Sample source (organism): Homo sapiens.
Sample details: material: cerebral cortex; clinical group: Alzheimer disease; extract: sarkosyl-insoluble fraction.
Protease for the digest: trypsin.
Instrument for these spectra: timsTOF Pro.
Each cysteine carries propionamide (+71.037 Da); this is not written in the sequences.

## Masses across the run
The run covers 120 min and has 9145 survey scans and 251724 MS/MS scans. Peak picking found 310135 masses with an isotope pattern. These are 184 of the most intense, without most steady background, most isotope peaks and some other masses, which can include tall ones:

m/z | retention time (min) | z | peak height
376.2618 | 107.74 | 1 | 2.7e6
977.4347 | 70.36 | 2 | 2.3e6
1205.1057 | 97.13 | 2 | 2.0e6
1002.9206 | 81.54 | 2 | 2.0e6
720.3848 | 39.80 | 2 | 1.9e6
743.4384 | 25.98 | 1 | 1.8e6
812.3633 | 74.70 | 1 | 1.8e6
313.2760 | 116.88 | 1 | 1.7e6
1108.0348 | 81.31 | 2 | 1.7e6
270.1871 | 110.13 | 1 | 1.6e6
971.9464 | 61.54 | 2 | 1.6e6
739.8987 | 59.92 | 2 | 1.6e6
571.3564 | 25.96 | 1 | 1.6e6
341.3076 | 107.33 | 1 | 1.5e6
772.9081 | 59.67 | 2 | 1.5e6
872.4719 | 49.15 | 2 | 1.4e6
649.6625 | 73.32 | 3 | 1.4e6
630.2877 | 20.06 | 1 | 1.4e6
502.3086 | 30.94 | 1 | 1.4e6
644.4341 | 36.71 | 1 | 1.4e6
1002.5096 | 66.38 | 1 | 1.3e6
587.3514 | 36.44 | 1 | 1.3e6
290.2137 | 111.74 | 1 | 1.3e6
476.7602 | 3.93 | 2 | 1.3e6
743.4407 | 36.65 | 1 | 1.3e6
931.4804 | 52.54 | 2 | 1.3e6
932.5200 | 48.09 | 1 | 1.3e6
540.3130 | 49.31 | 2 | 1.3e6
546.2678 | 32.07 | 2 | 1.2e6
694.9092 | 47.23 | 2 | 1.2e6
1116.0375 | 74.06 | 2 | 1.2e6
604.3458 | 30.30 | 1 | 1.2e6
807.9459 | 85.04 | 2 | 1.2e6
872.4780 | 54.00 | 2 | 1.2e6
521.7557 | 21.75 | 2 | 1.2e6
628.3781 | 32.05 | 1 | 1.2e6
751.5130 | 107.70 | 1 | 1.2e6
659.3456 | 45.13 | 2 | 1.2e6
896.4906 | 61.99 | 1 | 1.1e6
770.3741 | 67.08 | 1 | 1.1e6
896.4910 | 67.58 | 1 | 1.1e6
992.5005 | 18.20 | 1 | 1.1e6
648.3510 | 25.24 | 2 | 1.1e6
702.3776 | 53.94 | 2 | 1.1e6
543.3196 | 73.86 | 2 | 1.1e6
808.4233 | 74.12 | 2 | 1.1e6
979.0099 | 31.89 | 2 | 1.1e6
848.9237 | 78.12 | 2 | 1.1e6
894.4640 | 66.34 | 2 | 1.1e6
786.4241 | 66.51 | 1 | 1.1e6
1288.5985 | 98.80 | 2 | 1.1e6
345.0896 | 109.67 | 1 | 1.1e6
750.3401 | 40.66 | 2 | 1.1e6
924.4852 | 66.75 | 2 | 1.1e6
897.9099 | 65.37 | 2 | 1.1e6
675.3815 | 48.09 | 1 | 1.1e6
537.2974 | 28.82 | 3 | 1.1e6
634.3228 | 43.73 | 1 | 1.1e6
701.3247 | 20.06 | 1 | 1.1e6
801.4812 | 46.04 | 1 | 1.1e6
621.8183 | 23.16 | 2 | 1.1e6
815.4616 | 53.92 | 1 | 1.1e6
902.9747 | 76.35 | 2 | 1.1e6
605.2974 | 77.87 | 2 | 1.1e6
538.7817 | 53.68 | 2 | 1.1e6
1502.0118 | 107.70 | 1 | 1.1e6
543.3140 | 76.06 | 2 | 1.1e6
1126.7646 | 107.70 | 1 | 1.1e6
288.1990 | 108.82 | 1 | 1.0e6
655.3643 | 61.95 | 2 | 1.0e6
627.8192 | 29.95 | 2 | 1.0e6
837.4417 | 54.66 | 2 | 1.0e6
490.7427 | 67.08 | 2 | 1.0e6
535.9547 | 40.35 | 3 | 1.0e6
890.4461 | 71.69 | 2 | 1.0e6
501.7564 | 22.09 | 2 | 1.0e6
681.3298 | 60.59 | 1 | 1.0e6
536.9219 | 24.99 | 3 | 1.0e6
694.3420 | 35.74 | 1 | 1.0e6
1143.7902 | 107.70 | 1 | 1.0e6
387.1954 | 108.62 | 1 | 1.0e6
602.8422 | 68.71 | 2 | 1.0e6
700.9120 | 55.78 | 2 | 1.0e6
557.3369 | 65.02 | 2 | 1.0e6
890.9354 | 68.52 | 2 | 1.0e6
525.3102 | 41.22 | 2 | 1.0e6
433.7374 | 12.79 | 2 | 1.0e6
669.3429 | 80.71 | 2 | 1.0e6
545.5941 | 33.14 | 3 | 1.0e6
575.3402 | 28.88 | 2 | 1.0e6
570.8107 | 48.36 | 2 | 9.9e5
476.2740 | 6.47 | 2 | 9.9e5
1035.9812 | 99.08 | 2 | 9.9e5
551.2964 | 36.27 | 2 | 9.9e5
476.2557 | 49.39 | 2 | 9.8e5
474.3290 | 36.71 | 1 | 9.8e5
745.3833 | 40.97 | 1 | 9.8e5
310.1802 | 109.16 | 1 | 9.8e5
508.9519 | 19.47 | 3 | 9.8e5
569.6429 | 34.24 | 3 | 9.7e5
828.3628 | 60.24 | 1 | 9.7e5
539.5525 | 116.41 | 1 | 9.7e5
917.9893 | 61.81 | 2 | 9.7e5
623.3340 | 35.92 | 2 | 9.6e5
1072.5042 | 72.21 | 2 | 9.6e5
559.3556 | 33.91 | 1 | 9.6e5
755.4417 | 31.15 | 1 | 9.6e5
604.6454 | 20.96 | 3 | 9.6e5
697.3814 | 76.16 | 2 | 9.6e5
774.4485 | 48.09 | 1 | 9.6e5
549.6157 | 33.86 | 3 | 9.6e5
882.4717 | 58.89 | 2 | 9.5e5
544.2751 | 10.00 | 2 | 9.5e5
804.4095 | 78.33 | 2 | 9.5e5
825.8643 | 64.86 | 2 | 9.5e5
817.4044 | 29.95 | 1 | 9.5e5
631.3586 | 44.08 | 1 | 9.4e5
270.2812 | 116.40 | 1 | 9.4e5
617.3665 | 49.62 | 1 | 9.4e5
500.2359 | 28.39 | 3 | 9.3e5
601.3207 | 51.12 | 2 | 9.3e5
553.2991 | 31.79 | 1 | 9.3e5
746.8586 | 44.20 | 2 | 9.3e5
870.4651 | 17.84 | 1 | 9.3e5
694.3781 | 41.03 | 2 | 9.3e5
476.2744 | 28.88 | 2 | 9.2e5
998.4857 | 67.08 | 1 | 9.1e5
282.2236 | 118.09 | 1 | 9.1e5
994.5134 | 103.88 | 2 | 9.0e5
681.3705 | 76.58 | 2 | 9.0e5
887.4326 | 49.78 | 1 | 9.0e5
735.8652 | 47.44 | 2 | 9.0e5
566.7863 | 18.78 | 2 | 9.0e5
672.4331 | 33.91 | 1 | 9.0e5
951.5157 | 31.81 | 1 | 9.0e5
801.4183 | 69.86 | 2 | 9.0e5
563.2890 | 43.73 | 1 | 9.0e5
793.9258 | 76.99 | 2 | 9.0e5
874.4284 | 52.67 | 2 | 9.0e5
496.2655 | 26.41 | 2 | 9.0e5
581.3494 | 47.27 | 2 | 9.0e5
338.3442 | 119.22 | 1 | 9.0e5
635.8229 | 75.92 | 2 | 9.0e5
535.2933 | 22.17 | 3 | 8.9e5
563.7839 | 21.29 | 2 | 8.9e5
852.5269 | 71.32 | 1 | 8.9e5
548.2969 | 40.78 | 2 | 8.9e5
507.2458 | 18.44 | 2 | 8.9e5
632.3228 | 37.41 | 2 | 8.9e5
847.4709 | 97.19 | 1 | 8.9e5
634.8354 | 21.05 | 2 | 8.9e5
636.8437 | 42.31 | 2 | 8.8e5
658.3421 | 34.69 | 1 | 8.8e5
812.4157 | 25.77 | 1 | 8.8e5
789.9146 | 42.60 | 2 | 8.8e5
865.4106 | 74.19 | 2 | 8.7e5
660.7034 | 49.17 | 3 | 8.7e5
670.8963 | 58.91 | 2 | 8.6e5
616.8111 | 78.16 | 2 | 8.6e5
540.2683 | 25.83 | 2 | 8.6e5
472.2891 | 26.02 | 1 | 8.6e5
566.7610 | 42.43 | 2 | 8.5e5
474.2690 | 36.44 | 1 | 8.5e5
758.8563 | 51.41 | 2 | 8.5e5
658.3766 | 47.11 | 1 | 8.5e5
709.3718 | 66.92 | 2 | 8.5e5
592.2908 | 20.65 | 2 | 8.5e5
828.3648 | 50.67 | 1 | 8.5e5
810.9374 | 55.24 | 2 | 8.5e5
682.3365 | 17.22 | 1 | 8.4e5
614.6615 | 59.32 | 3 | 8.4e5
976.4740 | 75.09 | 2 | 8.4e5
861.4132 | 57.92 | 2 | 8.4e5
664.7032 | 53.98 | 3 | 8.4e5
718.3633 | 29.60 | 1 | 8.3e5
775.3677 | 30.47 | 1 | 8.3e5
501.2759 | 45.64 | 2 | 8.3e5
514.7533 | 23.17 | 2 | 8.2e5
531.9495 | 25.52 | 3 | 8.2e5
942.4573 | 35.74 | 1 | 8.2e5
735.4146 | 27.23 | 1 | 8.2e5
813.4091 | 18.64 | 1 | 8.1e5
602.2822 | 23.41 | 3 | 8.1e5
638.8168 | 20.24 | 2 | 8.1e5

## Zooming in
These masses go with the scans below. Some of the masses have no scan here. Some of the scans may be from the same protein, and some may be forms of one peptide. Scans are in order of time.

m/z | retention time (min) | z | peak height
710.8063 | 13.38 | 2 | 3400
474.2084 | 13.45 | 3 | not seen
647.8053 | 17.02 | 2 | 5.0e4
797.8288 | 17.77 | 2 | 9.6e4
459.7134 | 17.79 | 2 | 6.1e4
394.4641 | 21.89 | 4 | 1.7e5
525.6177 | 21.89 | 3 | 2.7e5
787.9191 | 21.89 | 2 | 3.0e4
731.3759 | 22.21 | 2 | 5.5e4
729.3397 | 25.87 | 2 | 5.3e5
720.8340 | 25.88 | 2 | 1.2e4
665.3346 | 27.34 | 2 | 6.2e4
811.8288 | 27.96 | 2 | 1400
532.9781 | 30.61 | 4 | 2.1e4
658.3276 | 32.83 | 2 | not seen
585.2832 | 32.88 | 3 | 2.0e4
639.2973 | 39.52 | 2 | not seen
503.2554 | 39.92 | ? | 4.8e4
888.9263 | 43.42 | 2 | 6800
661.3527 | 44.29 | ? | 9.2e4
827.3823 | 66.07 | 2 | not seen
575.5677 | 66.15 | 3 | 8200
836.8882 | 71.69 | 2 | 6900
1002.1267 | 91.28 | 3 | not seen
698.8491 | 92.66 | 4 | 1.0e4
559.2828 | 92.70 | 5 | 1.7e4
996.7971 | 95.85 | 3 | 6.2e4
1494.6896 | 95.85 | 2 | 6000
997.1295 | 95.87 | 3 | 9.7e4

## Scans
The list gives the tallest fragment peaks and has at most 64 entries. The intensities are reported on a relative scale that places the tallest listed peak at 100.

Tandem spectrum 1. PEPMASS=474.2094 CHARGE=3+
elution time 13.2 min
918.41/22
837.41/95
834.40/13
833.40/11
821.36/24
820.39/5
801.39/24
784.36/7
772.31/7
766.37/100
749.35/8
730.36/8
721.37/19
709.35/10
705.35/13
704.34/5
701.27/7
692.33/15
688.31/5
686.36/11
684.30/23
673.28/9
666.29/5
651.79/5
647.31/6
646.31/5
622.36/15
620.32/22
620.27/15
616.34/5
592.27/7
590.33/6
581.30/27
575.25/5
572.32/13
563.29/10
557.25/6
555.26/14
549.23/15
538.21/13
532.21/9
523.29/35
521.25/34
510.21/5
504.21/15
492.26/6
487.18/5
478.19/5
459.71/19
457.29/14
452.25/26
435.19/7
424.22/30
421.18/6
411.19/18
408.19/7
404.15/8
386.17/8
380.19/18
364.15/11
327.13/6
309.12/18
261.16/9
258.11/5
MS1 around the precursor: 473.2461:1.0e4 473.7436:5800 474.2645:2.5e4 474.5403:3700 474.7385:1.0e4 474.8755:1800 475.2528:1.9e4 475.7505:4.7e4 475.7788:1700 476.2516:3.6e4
Putative peptide: CAAADPHECYAK [moderate, 75%]
From: Albumin (ALB, P02768), if the peptide is right
Annotation: 555.26 y4; 684.30 y5; 821.36 y6; 411.19 y6++; 918.41 y7; 459.71 y7++; 666.29 y5-H2O

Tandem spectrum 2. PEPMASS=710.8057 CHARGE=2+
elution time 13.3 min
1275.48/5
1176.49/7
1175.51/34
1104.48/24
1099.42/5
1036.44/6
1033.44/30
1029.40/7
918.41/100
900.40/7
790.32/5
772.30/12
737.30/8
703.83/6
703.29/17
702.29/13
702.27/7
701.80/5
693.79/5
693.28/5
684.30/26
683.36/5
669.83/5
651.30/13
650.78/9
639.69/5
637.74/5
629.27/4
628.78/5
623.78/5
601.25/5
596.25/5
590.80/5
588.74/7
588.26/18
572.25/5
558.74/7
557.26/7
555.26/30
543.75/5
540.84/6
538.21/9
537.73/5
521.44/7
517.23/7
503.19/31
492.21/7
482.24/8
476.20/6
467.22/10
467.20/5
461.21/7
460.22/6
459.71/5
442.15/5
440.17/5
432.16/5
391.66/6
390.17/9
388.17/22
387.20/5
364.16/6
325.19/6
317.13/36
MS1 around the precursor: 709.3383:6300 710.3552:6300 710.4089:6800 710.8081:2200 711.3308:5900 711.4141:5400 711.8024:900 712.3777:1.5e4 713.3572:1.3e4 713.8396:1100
Putative peptide: CAAADPHECYAK [very high, 99%]
From: Albumin (ALB, P02768)
Annotation: 555.26 y4; 684.30 y5; 918.41 y7; 459.71 y7++; 1033.44 y8; 1104.48 y9; 1175.51 y10; 588.26 y10++; 623.78 y11++; 317.13 b3; 388.17 b4; 503.19 b5; 737.30 b7; 637.74 b11++; 900.40 y7-H2O; 543.75 y9-H2O++; 701.80 precursor-H2O++; 702.29 precursor-NH3++; 364.16 int(PHE)

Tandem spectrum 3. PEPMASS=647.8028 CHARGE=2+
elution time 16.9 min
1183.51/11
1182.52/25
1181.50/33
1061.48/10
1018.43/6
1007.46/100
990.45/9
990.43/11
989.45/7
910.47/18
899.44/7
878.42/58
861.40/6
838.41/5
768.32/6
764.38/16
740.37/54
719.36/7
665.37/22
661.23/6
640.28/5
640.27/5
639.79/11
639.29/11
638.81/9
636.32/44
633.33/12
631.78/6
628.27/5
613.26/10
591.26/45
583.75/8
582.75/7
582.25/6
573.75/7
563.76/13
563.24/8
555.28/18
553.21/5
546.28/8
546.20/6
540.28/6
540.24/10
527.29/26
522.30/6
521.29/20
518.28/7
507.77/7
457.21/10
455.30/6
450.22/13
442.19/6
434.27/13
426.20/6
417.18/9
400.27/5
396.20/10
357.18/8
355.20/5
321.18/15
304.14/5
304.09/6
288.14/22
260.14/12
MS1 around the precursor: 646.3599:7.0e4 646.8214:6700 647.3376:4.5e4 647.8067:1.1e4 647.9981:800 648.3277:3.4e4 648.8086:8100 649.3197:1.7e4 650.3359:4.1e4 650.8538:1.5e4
Putative peptide: ICENQDSISSK [very high, 99%]
From: Albumin (ALB, P02768)
Annotation: 321.18 y3; 434.27 y4; 521.29 y5; 636.32 y6; 764.38 y7; 878.42 y8; 1007.46 y9; 1181.50 y10; 591.26 y10++; 288.14 b2; 417.18 b3; 1061.48 b9; 861.40 y8-NH3; 989.45 y9-H2O; 990.43 y9-NH3; 582.25 y10-H2O++; 582.75 y10-NH3++; 260.14 a2; 639.29 precursor-NH3++; 304.09 int(CE); 546.20 int(CENQ); 639.79 precursor-NH3++ isotope; 990.45 y9-H2O isotope

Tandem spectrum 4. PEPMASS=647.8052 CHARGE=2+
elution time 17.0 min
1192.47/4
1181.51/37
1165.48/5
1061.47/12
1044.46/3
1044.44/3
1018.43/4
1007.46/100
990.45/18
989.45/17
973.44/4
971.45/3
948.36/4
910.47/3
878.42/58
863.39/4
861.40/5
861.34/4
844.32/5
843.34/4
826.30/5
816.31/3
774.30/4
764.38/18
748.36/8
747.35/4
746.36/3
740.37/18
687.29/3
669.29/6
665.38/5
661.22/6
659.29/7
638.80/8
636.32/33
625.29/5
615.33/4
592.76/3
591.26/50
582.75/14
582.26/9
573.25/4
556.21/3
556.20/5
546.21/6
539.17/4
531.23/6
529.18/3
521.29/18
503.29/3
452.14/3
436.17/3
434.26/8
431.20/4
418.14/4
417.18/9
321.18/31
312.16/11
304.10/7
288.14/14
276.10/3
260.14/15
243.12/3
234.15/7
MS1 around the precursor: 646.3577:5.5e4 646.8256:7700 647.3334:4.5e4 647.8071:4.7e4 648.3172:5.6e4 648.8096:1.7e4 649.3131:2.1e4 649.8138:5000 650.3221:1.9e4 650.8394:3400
The same precursor as scan 3 and at about the same time. The peaks in common include that scan's y4, y5, y6, y7, y8, y9, y10 and y10++.
Putative peptide: ICENQDSISSK [very high, 99%]
From: Albumin (ALB, P02768)
Annotation: 234.15 y2; 321.18 y3; 434.26 y4; 521.29 y5; 636.32 y6; 764.38 y7; 878.42 y8; 1007.46 y9; 1181.51 y10; 591.26 y10++; 288.14 b2; 417.18 b3; 531.23 b4; 659.29 b5; 774.30 b6; 861.34 b7; 1061.47 b9; 503.29 y5-H2O; 746.36 y7-H2O; 747.35 y7-NH3; 861.40 y8-NH3; 431.20 y8-NH3++; 989.45 y9-H2O; 990.45 y9-NH3; 582.26 y10-H2O++; 582.75 y10-NH3++; 843.34 b7-H2O; 844.32 b7-NH3; 1044.44 b9-NH3; 260.14 a2; 638.80 precursor-H2O++; 276.10 int(CE-CO); 304.10 int(CE)

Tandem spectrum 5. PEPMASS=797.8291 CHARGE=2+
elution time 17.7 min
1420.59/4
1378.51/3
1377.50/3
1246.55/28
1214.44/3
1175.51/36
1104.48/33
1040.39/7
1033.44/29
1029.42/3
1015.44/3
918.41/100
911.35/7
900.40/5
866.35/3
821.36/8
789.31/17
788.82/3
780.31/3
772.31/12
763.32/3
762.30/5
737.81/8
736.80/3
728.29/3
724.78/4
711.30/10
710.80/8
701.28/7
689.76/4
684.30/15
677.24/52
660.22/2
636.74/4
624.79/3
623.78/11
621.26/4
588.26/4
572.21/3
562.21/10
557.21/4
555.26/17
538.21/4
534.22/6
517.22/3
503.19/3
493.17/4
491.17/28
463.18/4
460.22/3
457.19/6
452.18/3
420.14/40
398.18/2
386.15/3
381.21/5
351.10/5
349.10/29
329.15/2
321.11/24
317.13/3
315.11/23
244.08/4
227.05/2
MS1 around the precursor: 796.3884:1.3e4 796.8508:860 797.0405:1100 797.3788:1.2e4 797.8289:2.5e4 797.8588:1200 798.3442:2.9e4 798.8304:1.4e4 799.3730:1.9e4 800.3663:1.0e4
Relative to scan 2, the neutral mass is about 174.05 Da heavier. The peaks in common include scan 2's y4, y5, y7, y8, y9, y10, y10++ and y11++. Moved by the same mass, divided by the ion's charge: that scan's b3 to 491.17 (b4 here), b4 to 562.21 (b5 here), b5 to 677.24 (b6 here), b7 to 911.35 (b8 here), b11++ to 724.78 (b12++ here).
Putative peptide: CCAAADPHECYAK [very high, 99%]
From: Albumin (ALB, P02768)
Annotation: 381.21 y3; 555.26 y4; 684.30 y5; 821.36 y6; 918.41 y7; 1033.44 y8; 517.22 y8++; 1104.48 y9; 1175.51 y10; 588.26 y10++; 1246.55 y11; 623.78 y11++; 1420.59 y12; 710.80 y12++; 349.10 b2; 420.14 b3; 491.17 b4; 562.21 b5; 677.24 b6; 911.35 b8; 1040.39 b9; 1214.44 b10; 1377.50 b11; 724.78 b12++; 900.40 y7-H2O; 1015.44 y8-H2O; 321.11 a2; 463.18 a4; 534.22 a5; 788.82 precursor-H2O++; 789.31 precursor-NH3++; 538.21 int(PHEC); 772.31 int(PHECYA); 711.30 y12++ isotope; 1378.51 b11 isotope

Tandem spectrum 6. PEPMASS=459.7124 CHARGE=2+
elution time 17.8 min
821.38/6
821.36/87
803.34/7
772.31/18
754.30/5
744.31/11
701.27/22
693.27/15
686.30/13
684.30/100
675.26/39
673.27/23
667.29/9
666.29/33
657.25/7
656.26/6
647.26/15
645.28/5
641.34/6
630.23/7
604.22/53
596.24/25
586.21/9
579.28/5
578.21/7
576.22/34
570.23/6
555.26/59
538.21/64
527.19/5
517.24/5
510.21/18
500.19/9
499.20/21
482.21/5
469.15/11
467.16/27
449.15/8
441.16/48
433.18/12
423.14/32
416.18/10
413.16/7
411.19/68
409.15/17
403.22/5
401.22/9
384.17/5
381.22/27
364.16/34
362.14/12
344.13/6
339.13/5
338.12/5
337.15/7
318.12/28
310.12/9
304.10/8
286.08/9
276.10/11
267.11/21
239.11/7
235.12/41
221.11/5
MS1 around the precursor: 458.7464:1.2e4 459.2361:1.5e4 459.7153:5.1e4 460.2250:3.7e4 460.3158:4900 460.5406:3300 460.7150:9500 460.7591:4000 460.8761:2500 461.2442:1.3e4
Compared with scan 2, this peptide measures about 502.19 Da lighter. Shared peaks include that scan's y4 and y5. Shifted by that mass: that scan's b7 to 235.12 (b2 here).
Putative peptide: PHECYAK [very high, 99%]
From: Albumin (ALB, P02768)
Annotation: 381.22 y3; 555.26 y4; 684.30 y5; 821.36 y6; 411.19 y6++; 235.12 b2; 364.16 b3; 538.21 b4; 701.27 b5; 772.31 b6; 666.29 y5-H2O; 667.29 y5-NH3; 803.34 y6-H2O; 754.30 b6-H2O; 510.21 a4; 673.27 a5; 744.31 a6; 239.11 int(HE-CO); 267.11 int(HE); 276.10 int(EC-CO); 286.08 int(EC-H2O); 304.10 int(EC); 310.12 int(CY-CO); 338.12 int(CY); 409.15 int(CYA); 423.14 int(HEC-H2O); 441.16 int(HEC); 449.15 int(ECY-H2O); 467.16 int(ECY); 604.22 int(HECY)

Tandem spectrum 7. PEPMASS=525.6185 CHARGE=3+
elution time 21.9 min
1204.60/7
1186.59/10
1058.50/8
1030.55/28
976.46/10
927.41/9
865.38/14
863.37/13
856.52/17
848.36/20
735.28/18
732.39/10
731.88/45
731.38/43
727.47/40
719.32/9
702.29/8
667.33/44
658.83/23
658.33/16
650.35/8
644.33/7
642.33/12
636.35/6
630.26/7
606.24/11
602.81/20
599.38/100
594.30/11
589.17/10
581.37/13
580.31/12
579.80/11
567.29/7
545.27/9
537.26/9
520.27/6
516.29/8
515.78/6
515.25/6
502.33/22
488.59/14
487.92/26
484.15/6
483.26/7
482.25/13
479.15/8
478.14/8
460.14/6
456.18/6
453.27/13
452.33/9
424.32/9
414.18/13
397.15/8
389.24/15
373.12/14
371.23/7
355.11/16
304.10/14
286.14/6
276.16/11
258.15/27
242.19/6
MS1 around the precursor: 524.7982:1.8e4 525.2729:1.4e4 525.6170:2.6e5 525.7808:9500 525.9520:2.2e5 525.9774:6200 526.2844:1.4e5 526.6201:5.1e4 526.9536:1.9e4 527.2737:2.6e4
Putative peptide: LKECCEKPLLEK [very high, 99%]
From: Albumin (ALB, P02768)
Annotation: 276.16 y2; 389.24 y3; 502.33 y4; 599.38 y5; 727.47 y6; 856.52 y7; 1030.55 y8; 515.78 y8++; 1204.60 y9; 602.81 y9++; 667.33 y10++; 731.38 y11++; 487.92 y11+++; 242.19 b2; 371.23 b3; 545.27 b4; 719.32 b5; 848.36 b6; 976.46 b7; 537.26 b8++; 1186.59 b9; 650.35 b10++; 258.15 y2-H2O; 581.37 y5-H2O; 594.30 y9-NH3++; 658.33 y10-H2O++; 658.83 y10-NH3++; 702.29 b5-NH3; 304.10 int(EC); 452.33 int(KPLL); 453.27 int(PLLE); 606.24 int(KECC); 731.88 y11++ isotope

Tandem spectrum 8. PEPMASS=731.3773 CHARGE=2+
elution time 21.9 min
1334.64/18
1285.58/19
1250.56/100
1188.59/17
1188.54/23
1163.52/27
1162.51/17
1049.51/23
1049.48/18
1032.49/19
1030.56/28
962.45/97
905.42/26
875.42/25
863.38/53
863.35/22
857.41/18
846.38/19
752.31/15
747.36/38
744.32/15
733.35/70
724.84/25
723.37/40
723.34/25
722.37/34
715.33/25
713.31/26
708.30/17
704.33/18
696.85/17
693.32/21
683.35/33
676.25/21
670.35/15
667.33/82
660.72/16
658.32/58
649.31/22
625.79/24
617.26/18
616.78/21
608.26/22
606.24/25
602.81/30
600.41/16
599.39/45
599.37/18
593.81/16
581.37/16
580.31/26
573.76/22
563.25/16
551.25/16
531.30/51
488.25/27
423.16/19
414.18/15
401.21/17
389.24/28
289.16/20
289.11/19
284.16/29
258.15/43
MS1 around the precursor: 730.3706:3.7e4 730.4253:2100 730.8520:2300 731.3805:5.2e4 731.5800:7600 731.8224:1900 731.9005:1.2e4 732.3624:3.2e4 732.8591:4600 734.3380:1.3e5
Against scan 7, the neutral mass is about 113.09 Da lighter. Shared peaks include that scan's y3, y5, y8, y9++ and y10++. Moved by the same mass, divided by the ion's charge: scan 7's b3 to 258.15 (b2 here), b5 to 606.24 (b4 here), b7 to 863.38 (b6 here), b10++ to 593.81 (b9++ here).
Putative peptide: KECCEKPLLEK [very high, 99%]
From: Albumin (ALB, P02768)
Annotation: 389.24 y3; 599.37 y5; 1030.56 y8; 602.81 y9++; 667.33 y10++; 258.15 b2; 606.24 b4; 863.38 b6; 593.81 b9++; 658.32 b10++; 581.37 y5-H2O; 414.18 b3-H2O; 649.31 b10-H2O++; 722.37 precursor-H2O++

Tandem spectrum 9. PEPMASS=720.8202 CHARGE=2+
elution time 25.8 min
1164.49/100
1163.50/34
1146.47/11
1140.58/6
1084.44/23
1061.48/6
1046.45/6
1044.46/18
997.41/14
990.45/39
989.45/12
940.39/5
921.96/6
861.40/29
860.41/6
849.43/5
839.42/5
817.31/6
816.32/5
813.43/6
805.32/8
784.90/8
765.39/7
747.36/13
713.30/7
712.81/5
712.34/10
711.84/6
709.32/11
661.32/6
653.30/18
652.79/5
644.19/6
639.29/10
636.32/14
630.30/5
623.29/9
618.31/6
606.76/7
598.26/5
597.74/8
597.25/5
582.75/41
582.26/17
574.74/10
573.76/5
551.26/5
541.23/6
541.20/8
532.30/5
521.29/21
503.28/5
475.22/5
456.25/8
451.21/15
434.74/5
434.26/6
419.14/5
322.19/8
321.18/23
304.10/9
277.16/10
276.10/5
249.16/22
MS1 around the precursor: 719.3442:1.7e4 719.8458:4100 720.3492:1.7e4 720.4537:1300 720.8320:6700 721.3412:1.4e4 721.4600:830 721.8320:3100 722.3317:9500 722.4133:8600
Putative peptide: YICENQ(-nh3)DSISSK [low, 40%] or YICEN(-nh3)QDSISSK [very low, 35%]
These differ only in where the modification sits.
From: Albumin (ALB, P02768), if the peptide is right
Annotation (best match): 321.18 y3; 434.26 y4; 521.29 y5; 636.32 y6; 747.36 y7; 861.40 y8; 990.45 y9; 1164.49 y10; 582.75 y10++; 639.29 y11++; 277.16 b2; 451.21 b3; 805.32 b6; 503.28 y5-H2O; 618.31 y6-H2O; 1146.47 y10-H2O; 249.16 a2

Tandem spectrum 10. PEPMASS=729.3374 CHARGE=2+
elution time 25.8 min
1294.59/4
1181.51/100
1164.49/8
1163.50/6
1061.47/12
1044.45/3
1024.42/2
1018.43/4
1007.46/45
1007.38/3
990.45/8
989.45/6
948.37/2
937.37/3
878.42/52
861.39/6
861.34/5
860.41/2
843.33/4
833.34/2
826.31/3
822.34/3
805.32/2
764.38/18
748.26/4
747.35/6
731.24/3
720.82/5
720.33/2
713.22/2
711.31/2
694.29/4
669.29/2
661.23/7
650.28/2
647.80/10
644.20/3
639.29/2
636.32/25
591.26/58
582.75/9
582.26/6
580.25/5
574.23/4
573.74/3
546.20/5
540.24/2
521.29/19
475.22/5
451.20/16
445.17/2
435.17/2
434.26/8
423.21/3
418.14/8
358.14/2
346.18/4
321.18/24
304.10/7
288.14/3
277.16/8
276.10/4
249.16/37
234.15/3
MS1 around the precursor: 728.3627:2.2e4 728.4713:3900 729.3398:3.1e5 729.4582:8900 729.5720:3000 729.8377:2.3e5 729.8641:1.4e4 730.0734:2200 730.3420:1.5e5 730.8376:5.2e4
Compared with scan 4, this peptide measures about 163.06 Da heavier. Shared peaks include that scan's y4, y5, y6, y7, y8, y9, y10 and y10++. Moved by the same mass: that scan's b2 to 451.20 (b3 here), b3 to 580.25 (b4 here), b4 to 694.29 (b5 here), b5 to 822.34 (b6 here), b6 to 937.37 (b7 here).
Putative peptide: YICENQDSISSK [very high, 99%]
From: Albumin (ALB, P02768)
Annotation: 234.15 y2; 321.18 y3; 434.26 y4; 521.29 y5; 636.32 y6; 764.38 y7; 878.42 y8; 1007.46 y9; 1181.51 y10; 591.26 y10++; 1294.59 y11; 647.80 y11++; 277.16 b2; 451.20 b3; 580.25 b4; 694.29 b5; 822.34 b6; 937.37 b7; 1024.42 b8; 747.35 y7-NH3; 860.41 y8-H2O; 861.39 y8-NH3; 989.45 y9-H2O; 990.45 y9-NH3; 1163.50 y10-H2O; 1164.49 y10-NH3; 582.26 y10-H2O++; 582.75 y10-NH3++; 639.29 y11-NH3++; 805.32 b6-NH3; 1007.38 b8-NH3; 249.16 a2; 423.21 a3; 720.33 precursor-H2O++; 720.82 precursor-NH3++; 276.10 int(CE-CO); 288.14 int(IC); 304.10 int(CE); 358.14 int(NQD); 418.14 int(CEN); 546.20 int(CENQ)

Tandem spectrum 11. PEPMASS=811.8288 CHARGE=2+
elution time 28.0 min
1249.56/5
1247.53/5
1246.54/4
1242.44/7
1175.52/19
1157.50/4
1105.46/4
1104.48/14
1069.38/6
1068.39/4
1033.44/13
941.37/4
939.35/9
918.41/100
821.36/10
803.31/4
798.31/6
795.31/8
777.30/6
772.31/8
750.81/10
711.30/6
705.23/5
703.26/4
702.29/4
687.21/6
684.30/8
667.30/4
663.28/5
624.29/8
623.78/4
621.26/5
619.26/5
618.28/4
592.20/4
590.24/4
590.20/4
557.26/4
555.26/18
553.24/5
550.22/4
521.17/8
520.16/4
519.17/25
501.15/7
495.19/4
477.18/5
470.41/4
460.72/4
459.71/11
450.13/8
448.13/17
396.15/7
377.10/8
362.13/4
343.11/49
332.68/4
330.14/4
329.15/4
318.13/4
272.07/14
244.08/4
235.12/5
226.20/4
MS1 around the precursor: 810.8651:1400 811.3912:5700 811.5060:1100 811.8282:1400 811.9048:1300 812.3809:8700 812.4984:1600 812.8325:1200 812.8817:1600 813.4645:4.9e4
Compared with scan 5, this peptide measures about 28.00 Da heavier. Shared peaks include scan 5's y5, y6, y7, y8, y9, y10, y11 and y11++. Moved by the same mass: that scan's b2 to 377.10, b3 to 448.13, b4 to 519.17, b5 to 590.20, b6 to 705.23.
Putative peptide: (fo)-CCAAADPHECYAK [high, 90%]
From: Albumin (ALB, P02768)
Annotation: 555.26 y4; 684.30 y5; 821.36 y6; 918.41 y7; 459.71 y7++; 1033.44 y8; 1104.48 y9; 1175.52 y10; 1246.54 y11; 623.78 y11++; 377.10 b2; 448.13 b3; 519.17 b4; 590.20 b5; 705.23 b6; 939.35 b8; 1068.39 b9; 1242.44 b10; 703.26 b11++; 1157.50 y10-H2O; 702.29 y12-NH3++; 501.15 b4-H2O; 687.21 b6-H2O; 803.31 precursor-NH3++; 235.12 int(PH); 772.31 int(PHECYA); 1247.53 y11 isotope

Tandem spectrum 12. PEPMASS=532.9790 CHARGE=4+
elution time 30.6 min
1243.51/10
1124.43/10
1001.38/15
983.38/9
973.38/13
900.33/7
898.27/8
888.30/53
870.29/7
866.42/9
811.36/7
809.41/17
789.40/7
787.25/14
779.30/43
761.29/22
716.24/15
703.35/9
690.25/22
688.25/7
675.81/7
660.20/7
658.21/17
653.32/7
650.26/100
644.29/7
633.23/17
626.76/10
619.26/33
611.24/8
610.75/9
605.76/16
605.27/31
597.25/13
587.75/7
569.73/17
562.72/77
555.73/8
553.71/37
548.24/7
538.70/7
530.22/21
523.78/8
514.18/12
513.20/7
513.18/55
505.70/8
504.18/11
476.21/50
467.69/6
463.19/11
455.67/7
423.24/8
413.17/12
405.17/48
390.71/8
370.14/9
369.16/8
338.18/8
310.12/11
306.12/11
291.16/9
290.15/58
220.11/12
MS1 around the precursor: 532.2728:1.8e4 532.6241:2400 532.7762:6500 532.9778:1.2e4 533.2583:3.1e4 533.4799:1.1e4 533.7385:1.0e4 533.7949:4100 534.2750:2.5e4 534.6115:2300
Putative peptide: VHTECCHGDLLECADDR [very high, 99%]
From: Albumin (ALB, P02768)
Annotation: 290.15 y2; 405.17 y3; 476.21 y4; 650.26 y5; 779.30 y6; 338.18 b3; 1124.43 b9; 562.72 b9++; 619.26 b10++; 675.81 b11++; 633.23 y5-NH3; 761.29 y6-H2O; 467.69 b7-H2O++; 553.71 b9-H2O++; 310.12 int(HGD)

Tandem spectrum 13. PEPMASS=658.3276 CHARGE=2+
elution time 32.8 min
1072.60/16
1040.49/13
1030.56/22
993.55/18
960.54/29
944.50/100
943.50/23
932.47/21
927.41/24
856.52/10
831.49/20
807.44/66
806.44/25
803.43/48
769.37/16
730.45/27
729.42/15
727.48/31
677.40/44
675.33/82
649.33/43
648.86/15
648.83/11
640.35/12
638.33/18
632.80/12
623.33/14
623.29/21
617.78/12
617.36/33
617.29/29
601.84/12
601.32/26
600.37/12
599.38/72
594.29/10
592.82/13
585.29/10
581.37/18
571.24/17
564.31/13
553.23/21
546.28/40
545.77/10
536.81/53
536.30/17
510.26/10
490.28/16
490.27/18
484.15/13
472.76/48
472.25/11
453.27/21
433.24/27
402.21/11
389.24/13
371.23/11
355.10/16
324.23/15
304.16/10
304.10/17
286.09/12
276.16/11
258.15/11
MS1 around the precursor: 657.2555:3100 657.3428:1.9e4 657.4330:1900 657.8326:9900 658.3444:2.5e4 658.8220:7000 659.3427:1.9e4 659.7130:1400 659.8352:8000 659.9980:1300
Compared with scan 8, this peptide measures about 146.10 Da lighter. Recurring here: scan 8's y3, y5 and y8.
Putative peptide: (pyro)-ECCEKPLLEK [high, 85%]
From: Albumin (ALB, P02768)
Annotation: 276.16 y2; 389.24 y3; 599.38 y5; 727.48 y6; 856.52 y7; 1030.56 y8; 286.09 b2; 927.41 b7; 1040.49 b8; 258.15 y2-H2O; 371.23 y3-H2O; 581.37 y5-H2O; 594.29 y9-NH3++; 649.33 precursor-H2O++

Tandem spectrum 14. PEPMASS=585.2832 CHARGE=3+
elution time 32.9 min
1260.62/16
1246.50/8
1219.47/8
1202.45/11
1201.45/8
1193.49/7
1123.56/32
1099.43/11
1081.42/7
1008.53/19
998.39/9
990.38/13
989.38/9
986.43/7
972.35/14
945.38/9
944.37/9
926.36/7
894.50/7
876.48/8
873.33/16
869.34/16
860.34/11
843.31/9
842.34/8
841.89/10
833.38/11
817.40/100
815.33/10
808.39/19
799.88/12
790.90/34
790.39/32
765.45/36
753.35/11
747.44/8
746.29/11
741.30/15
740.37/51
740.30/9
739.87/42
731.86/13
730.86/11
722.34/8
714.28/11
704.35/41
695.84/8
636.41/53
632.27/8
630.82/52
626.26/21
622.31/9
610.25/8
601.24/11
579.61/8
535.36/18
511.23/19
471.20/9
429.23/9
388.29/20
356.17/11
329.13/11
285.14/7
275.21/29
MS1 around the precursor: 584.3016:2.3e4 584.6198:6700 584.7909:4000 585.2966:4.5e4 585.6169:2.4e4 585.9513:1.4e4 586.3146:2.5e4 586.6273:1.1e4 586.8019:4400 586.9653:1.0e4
Putative peptide: CTAFHDNEETFLKK [very high, 99%]
From: Albumin (ALB, P02768)
Annotation: 275.21 y2; 388.29 y3; 535.36 y4; 636.41 y5; 765.45 y6; 894.50 y7; 1008.53 y8; 1123.56 y9; 1260.62 y10; 630.82 y10++; 704.35 y11++; 739.87 y12++; 790.39 y13++; 746.29 b6; 860.34 b7; 989.38 b8; 1219.47 b10; 610.25 b10++; 747.44 y6-H2O; 876.48 y7-H2O; 622.31 y10-NH3++; 695.84 y11-NH3++; 730.86 y12-H2O++; 329.13 b3-H2O; 842.34 b7-H2O; 843.31 b7-NH3; 972.35 b8-NH3; 1201.45 b10-H2O; 1202.45 b10-NH3; 601.24 b10-H2O++; 579.61 precursor-NH3+++; 356.17 int(AFH); 740.37 y12++ isotope; 790.90 y13++ isotope

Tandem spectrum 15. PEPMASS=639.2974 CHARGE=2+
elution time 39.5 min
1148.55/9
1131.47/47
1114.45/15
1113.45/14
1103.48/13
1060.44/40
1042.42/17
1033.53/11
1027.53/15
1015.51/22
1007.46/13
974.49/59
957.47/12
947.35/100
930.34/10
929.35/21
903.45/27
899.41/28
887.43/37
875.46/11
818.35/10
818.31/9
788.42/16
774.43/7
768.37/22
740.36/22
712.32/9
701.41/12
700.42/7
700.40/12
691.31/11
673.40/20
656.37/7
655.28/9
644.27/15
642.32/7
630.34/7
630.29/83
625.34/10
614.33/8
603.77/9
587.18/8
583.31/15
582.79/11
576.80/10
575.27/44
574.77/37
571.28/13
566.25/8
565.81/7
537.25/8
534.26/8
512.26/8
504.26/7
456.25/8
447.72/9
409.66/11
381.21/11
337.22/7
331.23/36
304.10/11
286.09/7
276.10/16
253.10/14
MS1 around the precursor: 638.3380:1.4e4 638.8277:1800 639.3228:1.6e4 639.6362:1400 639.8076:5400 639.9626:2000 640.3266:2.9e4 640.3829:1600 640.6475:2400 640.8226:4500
Putative peptide: ECADDRADLAK [very high, 99%]
From: Albumin (ALB, P02768)
Annotation: 331.23 y3; 673.40 y6; 788.42 y7; 903.45 y8; 974.49 y9; 1148.55 y10; 574.77 y10++; 304.10 b2; 947.35 b8; 1060.44 b9; 1131.47 b10; 566.25 b10++; 656.37 y6-NH3; 957.47 y9-NH3; 286.09 b2-H2O; 587.18 b5-H2O; 929.35 b8-H2O; 930.34 b8-NH3; 1042.42 b9-H2O; 1113.45 b10-H2O; 1114.45 b10-NH3; 276.10 a2; 1103.48 a10; 630.29 precursor-H2O++; 575.27 y10++ isotope

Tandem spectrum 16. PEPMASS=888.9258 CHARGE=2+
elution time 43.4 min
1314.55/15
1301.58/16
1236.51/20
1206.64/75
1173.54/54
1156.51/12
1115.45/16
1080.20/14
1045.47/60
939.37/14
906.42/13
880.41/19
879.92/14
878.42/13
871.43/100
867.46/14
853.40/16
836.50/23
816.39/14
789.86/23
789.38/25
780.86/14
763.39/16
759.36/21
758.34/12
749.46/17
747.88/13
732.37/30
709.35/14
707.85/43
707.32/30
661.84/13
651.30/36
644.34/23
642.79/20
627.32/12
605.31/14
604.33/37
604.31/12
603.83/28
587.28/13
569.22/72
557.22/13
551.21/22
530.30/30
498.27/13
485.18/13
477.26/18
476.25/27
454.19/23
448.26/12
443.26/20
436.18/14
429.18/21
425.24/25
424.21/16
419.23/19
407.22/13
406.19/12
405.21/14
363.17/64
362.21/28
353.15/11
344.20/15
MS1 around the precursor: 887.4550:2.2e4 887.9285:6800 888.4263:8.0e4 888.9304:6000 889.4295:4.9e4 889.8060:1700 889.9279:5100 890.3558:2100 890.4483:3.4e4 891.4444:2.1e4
Putative peptide: AQYLQQCPFEDHVK [very high, 99%]
From: Albumin (ALB, P02768)
Annotation: 498.27 y4; 627.32 y5; 871.43 y7; 1045.47 y8; 1173.54 y9; 587.28 y9++; 1301.58 y10; 651.30 y10++; 707.85 y11++; 789.38 y12++; 853.40 y13++; 363.17 b3; 476.25 b4; 604.31 b5; 732.37 b6; 906.42 b7; 1156.51 y9-NH3; 642.79 y10-NH3++; 780.86 y12-NH3++; 448.26 a4; 878.42 a7; 879.92 precursor-H2O++; 880.41 precursor-NH3++; 405.21 int(QYL)

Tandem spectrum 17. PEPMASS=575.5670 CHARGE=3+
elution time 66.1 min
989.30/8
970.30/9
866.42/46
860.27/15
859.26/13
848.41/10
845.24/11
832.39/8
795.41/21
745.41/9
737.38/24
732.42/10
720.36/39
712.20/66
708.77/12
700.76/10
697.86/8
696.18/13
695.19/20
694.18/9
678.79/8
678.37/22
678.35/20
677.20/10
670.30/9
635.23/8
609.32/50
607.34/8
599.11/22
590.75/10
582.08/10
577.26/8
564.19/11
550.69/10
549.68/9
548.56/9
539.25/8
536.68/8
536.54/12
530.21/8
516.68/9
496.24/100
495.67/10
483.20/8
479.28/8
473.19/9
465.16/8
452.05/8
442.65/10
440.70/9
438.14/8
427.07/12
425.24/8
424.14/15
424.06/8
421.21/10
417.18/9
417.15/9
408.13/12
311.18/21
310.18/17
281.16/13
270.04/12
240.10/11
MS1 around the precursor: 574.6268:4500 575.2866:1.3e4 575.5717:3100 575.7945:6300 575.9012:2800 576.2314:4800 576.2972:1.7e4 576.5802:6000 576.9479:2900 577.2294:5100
Putative peptide: QNCELFEQLGEYK, carrying an iron(III) ion in place of three protons (+52.911 Da) at an undetermined site [high, 90%]
From: Albumin (ALB, P02768)
Annotation: 310.18 y2; 496.24 y4; 609.32 y5; 737.38 y6; 866.42 y7; 417.15 b3; 599.11 b4; 712.20 b5; 859.26 b6; 421.21 y3-H2O; 720.36 y6-NH3; 848.41 y7-H2O; 582.08 b4-NH3; 694.18 b5-H2O; 970.30 b7-H2O

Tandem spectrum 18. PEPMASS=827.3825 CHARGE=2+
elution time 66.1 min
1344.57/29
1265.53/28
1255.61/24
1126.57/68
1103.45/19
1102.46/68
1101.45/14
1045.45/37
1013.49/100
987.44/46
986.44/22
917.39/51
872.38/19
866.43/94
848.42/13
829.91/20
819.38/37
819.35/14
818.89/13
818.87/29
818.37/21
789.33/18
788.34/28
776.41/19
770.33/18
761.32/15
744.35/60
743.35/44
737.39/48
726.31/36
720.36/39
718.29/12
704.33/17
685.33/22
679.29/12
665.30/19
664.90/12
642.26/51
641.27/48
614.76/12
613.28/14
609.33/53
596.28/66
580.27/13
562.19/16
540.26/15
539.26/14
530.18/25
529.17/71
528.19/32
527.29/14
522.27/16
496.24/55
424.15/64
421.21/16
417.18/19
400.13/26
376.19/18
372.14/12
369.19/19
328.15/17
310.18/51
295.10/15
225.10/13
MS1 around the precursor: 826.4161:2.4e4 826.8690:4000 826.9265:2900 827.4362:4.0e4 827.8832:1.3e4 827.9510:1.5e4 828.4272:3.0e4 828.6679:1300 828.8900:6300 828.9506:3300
Compared with scan 17, the neutral mass is about 70.93 Da lighter. Shared peaks include scan 17's y2, y4, y5, y6 and y7. Shifted by that mass: that scan's b4 to 528.19, b5 to 641.27, b6 to 788.34.
Putative peptide: QNCE(-h2o)LFEQLGEYK [high, 85%]
From: Albumin (ALB, P02768)
Annotation: 310.18 y2; 496.24 y4; 609.33 y5; 737.39 y6; 369.19 y6++; 866.43 y7; 1013.49 y8; 1126.57 y9; 528.19 b4; 641.27 b5; 788.34 b6; 917.39 b7; 1045.45 b8; 1344.57 b11; 421.21 y3-H2O; 720.36 y6-NH3; 848.42 y7-H2O; 225.10 b2-H2O; 400.13 b3-NH3; 770.33 b6-H2O; 613.28 a5; 818.37 precursor-H2O++; 818.87 precursor-NH3++; 819.38 precursor-NH3++ isotope

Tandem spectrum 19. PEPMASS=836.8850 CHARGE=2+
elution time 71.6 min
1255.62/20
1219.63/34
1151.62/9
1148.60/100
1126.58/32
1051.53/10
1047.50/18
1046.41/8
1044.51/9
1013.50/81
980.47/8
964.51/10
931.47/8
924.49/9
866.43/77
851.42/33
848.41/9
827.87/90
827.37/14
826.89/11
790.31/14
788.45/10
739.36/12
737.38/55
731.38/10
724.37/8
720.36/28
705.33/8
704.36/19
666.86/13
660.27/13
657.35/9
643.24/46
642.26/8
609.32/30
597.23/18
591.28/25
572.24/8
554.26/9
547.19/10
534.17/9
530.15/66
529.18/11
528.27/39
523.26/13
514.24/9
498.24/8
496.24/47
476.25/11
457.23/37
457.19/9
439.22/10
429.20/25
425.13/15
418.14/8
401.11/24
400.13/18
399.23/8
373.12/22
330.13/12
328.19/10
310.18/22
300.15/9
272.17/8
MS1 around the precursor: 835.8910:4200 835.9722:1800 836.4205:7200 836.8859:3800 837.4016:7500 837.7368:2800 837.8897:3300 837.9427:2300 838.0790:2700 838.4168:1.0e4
Relative to scan 18, the neutral mass is about 19.00 Da heavier. Shared peaks include scan 18's y2, y4, y5, y6, y7, y8 and y9. Shifted by that mass: that scan's b4 to 547.19, b5 to 660.27.
Putative peptide: QN(deam)CELFEQLGEYK [very high, 98%]
From: Albumin (ALB, P02768)
Annotation: 310.18 y2; 439.22 y3; 496.24 y4; 609.32 y5; 737.38 y6; 866.43 y7; 1013.50 y8; 1126.58 y9; 1255.62 y10; 418.14 b3; 547.19 b4; 660.27 b5; 720.36 y6-NH3; 848.41 y7-H2O; 400.13 b3-H2O; 401.11 b3-NH3; 529.18 b4-H2O; 530.15 b4-NH3; 642.26 b5-H2O; 643.24 b5-NH3; 790.31 b6-NH3; 827.87 precursor-H2O++

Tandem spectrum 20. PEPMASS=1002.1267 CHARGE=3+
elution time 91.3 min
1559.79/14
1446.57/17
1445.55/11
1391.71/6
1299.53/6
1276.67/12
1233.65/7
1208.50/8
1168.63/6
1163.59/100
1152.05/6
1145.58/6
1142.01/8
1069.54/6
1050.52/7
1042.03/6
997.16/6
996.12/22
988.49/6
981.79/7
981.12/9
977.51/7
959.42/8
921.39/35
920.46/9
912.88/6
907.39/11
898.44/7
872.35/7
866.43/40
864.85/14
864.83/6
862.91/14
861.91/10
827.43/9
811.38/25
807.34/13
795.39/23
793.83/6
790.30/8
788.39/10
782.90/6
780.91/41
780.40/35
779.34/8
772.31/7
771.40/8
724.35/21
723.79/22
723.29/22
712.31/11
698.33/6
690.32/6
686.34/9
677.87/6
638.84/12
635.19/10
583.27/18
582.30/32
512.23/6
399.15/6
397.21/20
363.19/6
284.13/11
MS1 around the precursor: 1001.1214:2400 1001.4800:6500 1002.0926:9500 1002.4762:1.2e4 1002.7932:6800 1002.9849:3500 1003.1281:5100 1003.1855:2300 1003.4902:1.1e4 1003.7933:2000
Putative peptide: SHCIAEVENDEM(ox)PADLPSLAADFVESK [very high, 99%]
From: Albumin (ALB, P02768)
Annotation: 363.19 y3; 724.35 y6; 795.39 y7; 866.43 y8; 1163.59 y11; 582.30 y11++; 1276.67 y12; 638.84 y12++; 1391.71 y13; 1559.79 y15; 780.40 y15++; 399.15 b3; 512.23 b4; 583.27 b5; 712.31 b6; 811.38 b7; 1445.55 b12; 723.29 b12++; 807.34 b14++; 864.85 b15++; 921.39 b16++; 1145.58 y11-H2O; 771.40 y15-H2O++; 912.88 b16-NH3++; 996.12 precursor-H2O+++; 284.13 int(PAD); 397.21 int(PADL); 723.79 b12++ isotope

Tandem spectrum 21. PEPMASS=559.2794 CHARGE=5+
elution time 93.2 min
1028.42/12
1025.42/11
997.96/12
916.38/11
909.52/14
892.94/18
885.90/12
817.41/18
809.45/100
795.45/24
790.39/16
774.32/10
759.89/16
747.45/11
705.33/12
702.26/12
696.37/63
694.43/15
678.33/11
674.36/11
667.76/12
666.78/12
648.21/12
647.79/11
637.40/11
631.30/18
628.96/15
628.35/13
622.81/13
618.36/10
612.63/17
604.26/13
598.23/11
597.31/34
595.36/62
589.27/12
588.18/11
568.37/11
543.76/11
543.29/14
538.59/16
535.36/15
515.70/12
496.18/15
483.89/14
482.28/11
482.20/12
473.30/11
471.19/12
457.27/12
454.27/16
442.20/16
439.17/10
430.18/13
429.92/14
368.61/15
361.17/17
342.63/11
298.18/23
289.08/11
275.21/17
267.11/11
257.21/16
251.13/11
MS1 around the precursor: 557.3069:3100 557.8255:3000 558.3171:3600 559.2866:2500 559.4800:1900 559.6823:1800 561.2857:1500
Relative to scan 14, the neutral mass is about 1038.53 Da heavier. The peaks in common include that scan's y2, y4 and y13++.
Putative peptide: LVRPEVDVMCTAFHDNEETFLKK [high, 90%]
From: Albumin (ALB, P02768)
Annotation: 275.21 y2; 535.36 y4; 790.39 y13++; 628.96 y15+++; 595.36 b5; 298.18 b5++; 694.43 b6; 809.45 b7; 892.94 b15++; 747.45 y6-H2O; 482.28 int(VRPE); 496.18 int(HDNE)

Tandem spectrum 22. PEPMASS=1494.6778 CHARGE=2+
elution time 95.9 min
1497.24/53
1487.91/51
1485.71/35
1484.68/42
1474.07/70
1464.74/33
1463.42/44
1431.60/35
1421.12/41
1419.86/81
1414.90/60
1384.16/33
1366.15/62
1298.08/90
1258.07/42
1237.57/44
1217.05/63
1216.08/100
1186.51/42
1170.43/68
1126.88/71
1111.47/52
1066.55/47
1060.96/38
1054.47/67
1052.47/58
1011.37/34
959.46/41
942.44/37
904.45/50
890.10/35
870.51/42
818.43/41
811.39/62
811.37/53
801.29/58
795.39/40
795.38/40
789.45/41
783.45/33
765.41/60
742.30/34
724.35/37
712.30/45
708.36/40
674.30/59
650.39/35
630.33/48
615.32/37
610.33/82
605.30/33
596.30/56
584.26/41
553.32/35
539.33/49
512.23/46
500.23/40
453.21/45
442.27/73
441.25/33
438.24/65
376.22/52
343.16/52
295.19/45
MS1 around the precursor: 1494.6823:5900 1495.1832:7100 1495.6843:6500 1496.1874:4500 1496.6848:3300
Compared with scan 20, the neutral mass is about 16.02 Da lighter. Shared peaks include scan 20's b4, b6, b7, y6 and y7.
Putative peptide: SHCIAEVENDEMPADLPSLAADFVESK [high, 90%]
From: Albumin (ALB, P02768)
Annotation: 724.35 y6; 795.39 y7; 1066.55 y10; 512.23 b4; 712.30 b6; 811.37 b7; 1054.47 b9; 959.46 y18-NH3++

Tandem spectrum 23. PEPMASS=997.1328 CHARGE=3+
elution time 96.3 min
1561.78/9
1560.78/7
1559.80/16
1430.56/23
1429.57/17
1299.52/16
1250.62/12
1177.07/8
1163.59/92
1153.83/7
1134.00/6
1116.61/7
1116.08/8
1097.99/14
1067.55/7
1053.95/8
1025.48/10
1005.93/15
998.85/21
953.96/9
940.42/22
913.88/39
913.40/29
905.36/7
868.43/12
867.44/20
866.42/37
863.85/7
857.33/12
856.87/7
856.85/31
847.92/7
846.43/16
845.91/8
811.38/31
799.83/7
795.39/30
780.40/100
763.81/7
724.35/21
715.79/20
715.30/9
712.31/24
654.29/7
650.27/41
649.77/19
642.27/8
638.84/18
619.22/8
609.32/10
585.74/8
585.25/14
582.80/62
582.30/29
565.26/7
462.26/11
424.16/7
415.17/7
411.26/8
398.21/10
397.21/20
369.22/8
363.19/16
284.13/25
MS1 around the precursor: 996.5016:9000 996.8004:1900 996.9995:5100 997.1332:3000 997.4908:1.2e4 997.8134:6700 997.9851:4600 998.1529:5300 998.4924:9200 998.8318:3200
Against scan 22, the neutral mass is about 1.04 Da heavier. Recurring here: scan 22's b6, b7, y6 and y7.
Putative peptide: SHCIAEVEN(deam)DEMPADLPSLAADFVESK [high, 90%]
From: Albumin (ALB, P02768)
Annotation: 363.19 y3; 462.26 y4; 609.32 y5; 724.35 y6; 795.39 y7; 866.42 y8; 1163.59 y11; 582.30 y11++; 638.84 y12++; 1559.80 y15; 780.40 y15++; 845.91 y16++; 1025.48 y19++; 712.31 b6; 811.38 b7; 940.42 b8; 585.74 b10++; 1299.52 b11; 650.27 b11++; 1430.56 b12; 715.79 b12++; 799.83 b14++; 857.33 b15++; 913.88 b16++; 1005.93 b18++; 1097.99 b20++; 565.26 b5-H2O; 905.36 b16-NH3++; 1053.95 b19-NH3++; 369.22 int(PSLA); 411.26 int(LPSL); 415.17 int(MPAD)

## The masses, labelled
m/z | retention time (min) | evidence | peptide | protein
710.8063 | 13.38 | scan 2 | CAAADPHECYAK | ALB
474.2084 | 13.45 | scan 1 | CAAADPHECYAK (uncertain) | ALB, if the peptide is right
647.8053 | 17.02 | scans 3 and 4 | ICENQDSISSK | ALB
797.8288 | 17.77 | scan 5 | CCAAADPHECYAK | ALB
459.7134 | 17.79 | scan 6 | PHECYAK | ALB
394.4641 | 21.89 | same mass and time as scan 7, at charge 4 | LKECCEKPLLEK | ALB
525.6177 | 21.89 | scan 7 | LKECCEKPLLEK | ALB
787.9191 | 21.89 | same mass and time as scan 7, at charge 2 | LKECCEKPLLEK | ALB
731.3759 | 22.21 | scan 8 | KECCEKPLLEK | ALB
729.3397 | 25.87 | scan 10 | YICENQDSISSK | ALB
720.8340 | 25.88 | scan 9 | YICENQ(-nh3)DSISSK (only a guess) | ALB, if the peptide is right
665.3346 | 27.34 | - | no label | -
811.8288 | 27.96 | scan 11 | (fo)-CCAAADPHECYAK | ALB
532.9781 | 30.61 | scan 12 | VHTECCHGDLLECADDR | ALB
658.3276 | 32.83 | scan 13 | (pyro)-ECCEKPLLEK | ALB
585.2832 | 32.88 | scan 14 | CTAFHDNEETFLKK | ALB
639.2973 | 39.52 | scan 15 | ECADDRADLAK | ALB
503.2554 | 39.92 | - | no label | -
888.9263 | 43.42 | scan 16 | AQYLQQCPFEDHVK | ALB
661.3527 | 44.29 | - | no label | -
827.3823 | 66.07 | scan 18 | QNCE(-h2o)LFEQLGEYK | ALB
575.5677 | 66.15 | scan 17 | QNCELFEQLGEYK and an iron(III) ion in place of three protons (+52.911 Da), position not fixed by the fragments | ALB
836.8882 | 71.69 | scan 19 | QN(deam)CELFEQLGEYK | ALB
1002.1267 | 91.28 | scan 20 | SHCIAEVENDEM(ox)PADLPSLAADFVESK | ALB
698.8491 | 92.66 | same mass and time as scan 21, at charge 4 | LVRPEVDVMCTAFHDNEETFLKK | ALB
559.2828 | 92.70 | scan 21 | LVRPEVDVMCTAFHDNEETFLKK | ALB
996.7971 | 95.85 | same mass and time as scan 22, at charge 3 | SHCIAEVENDEMPADLPSLAADFVESK | ALB
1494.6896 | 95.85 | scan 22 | SHCIAEVENDEMPADLPSLAADFVESK | ALB
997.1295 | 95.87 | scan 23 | SHCIAEVEN(deam)DEMPADLPSLAADFVESK | ALB

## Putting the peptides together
- Scans 2, 3, 4, 5, 6, 7, 8, 10, 11, 12, 13, 14, 15, 16, 17, 18, 19, 20, 21, 22 and 23: 15 peptides of Albumin (ALB, P02768). These scans cover residues 52-65, 139-161, 265-337, 384-396 and 414-426 of its 609 residues. Scans 1 and 9 may belong here too.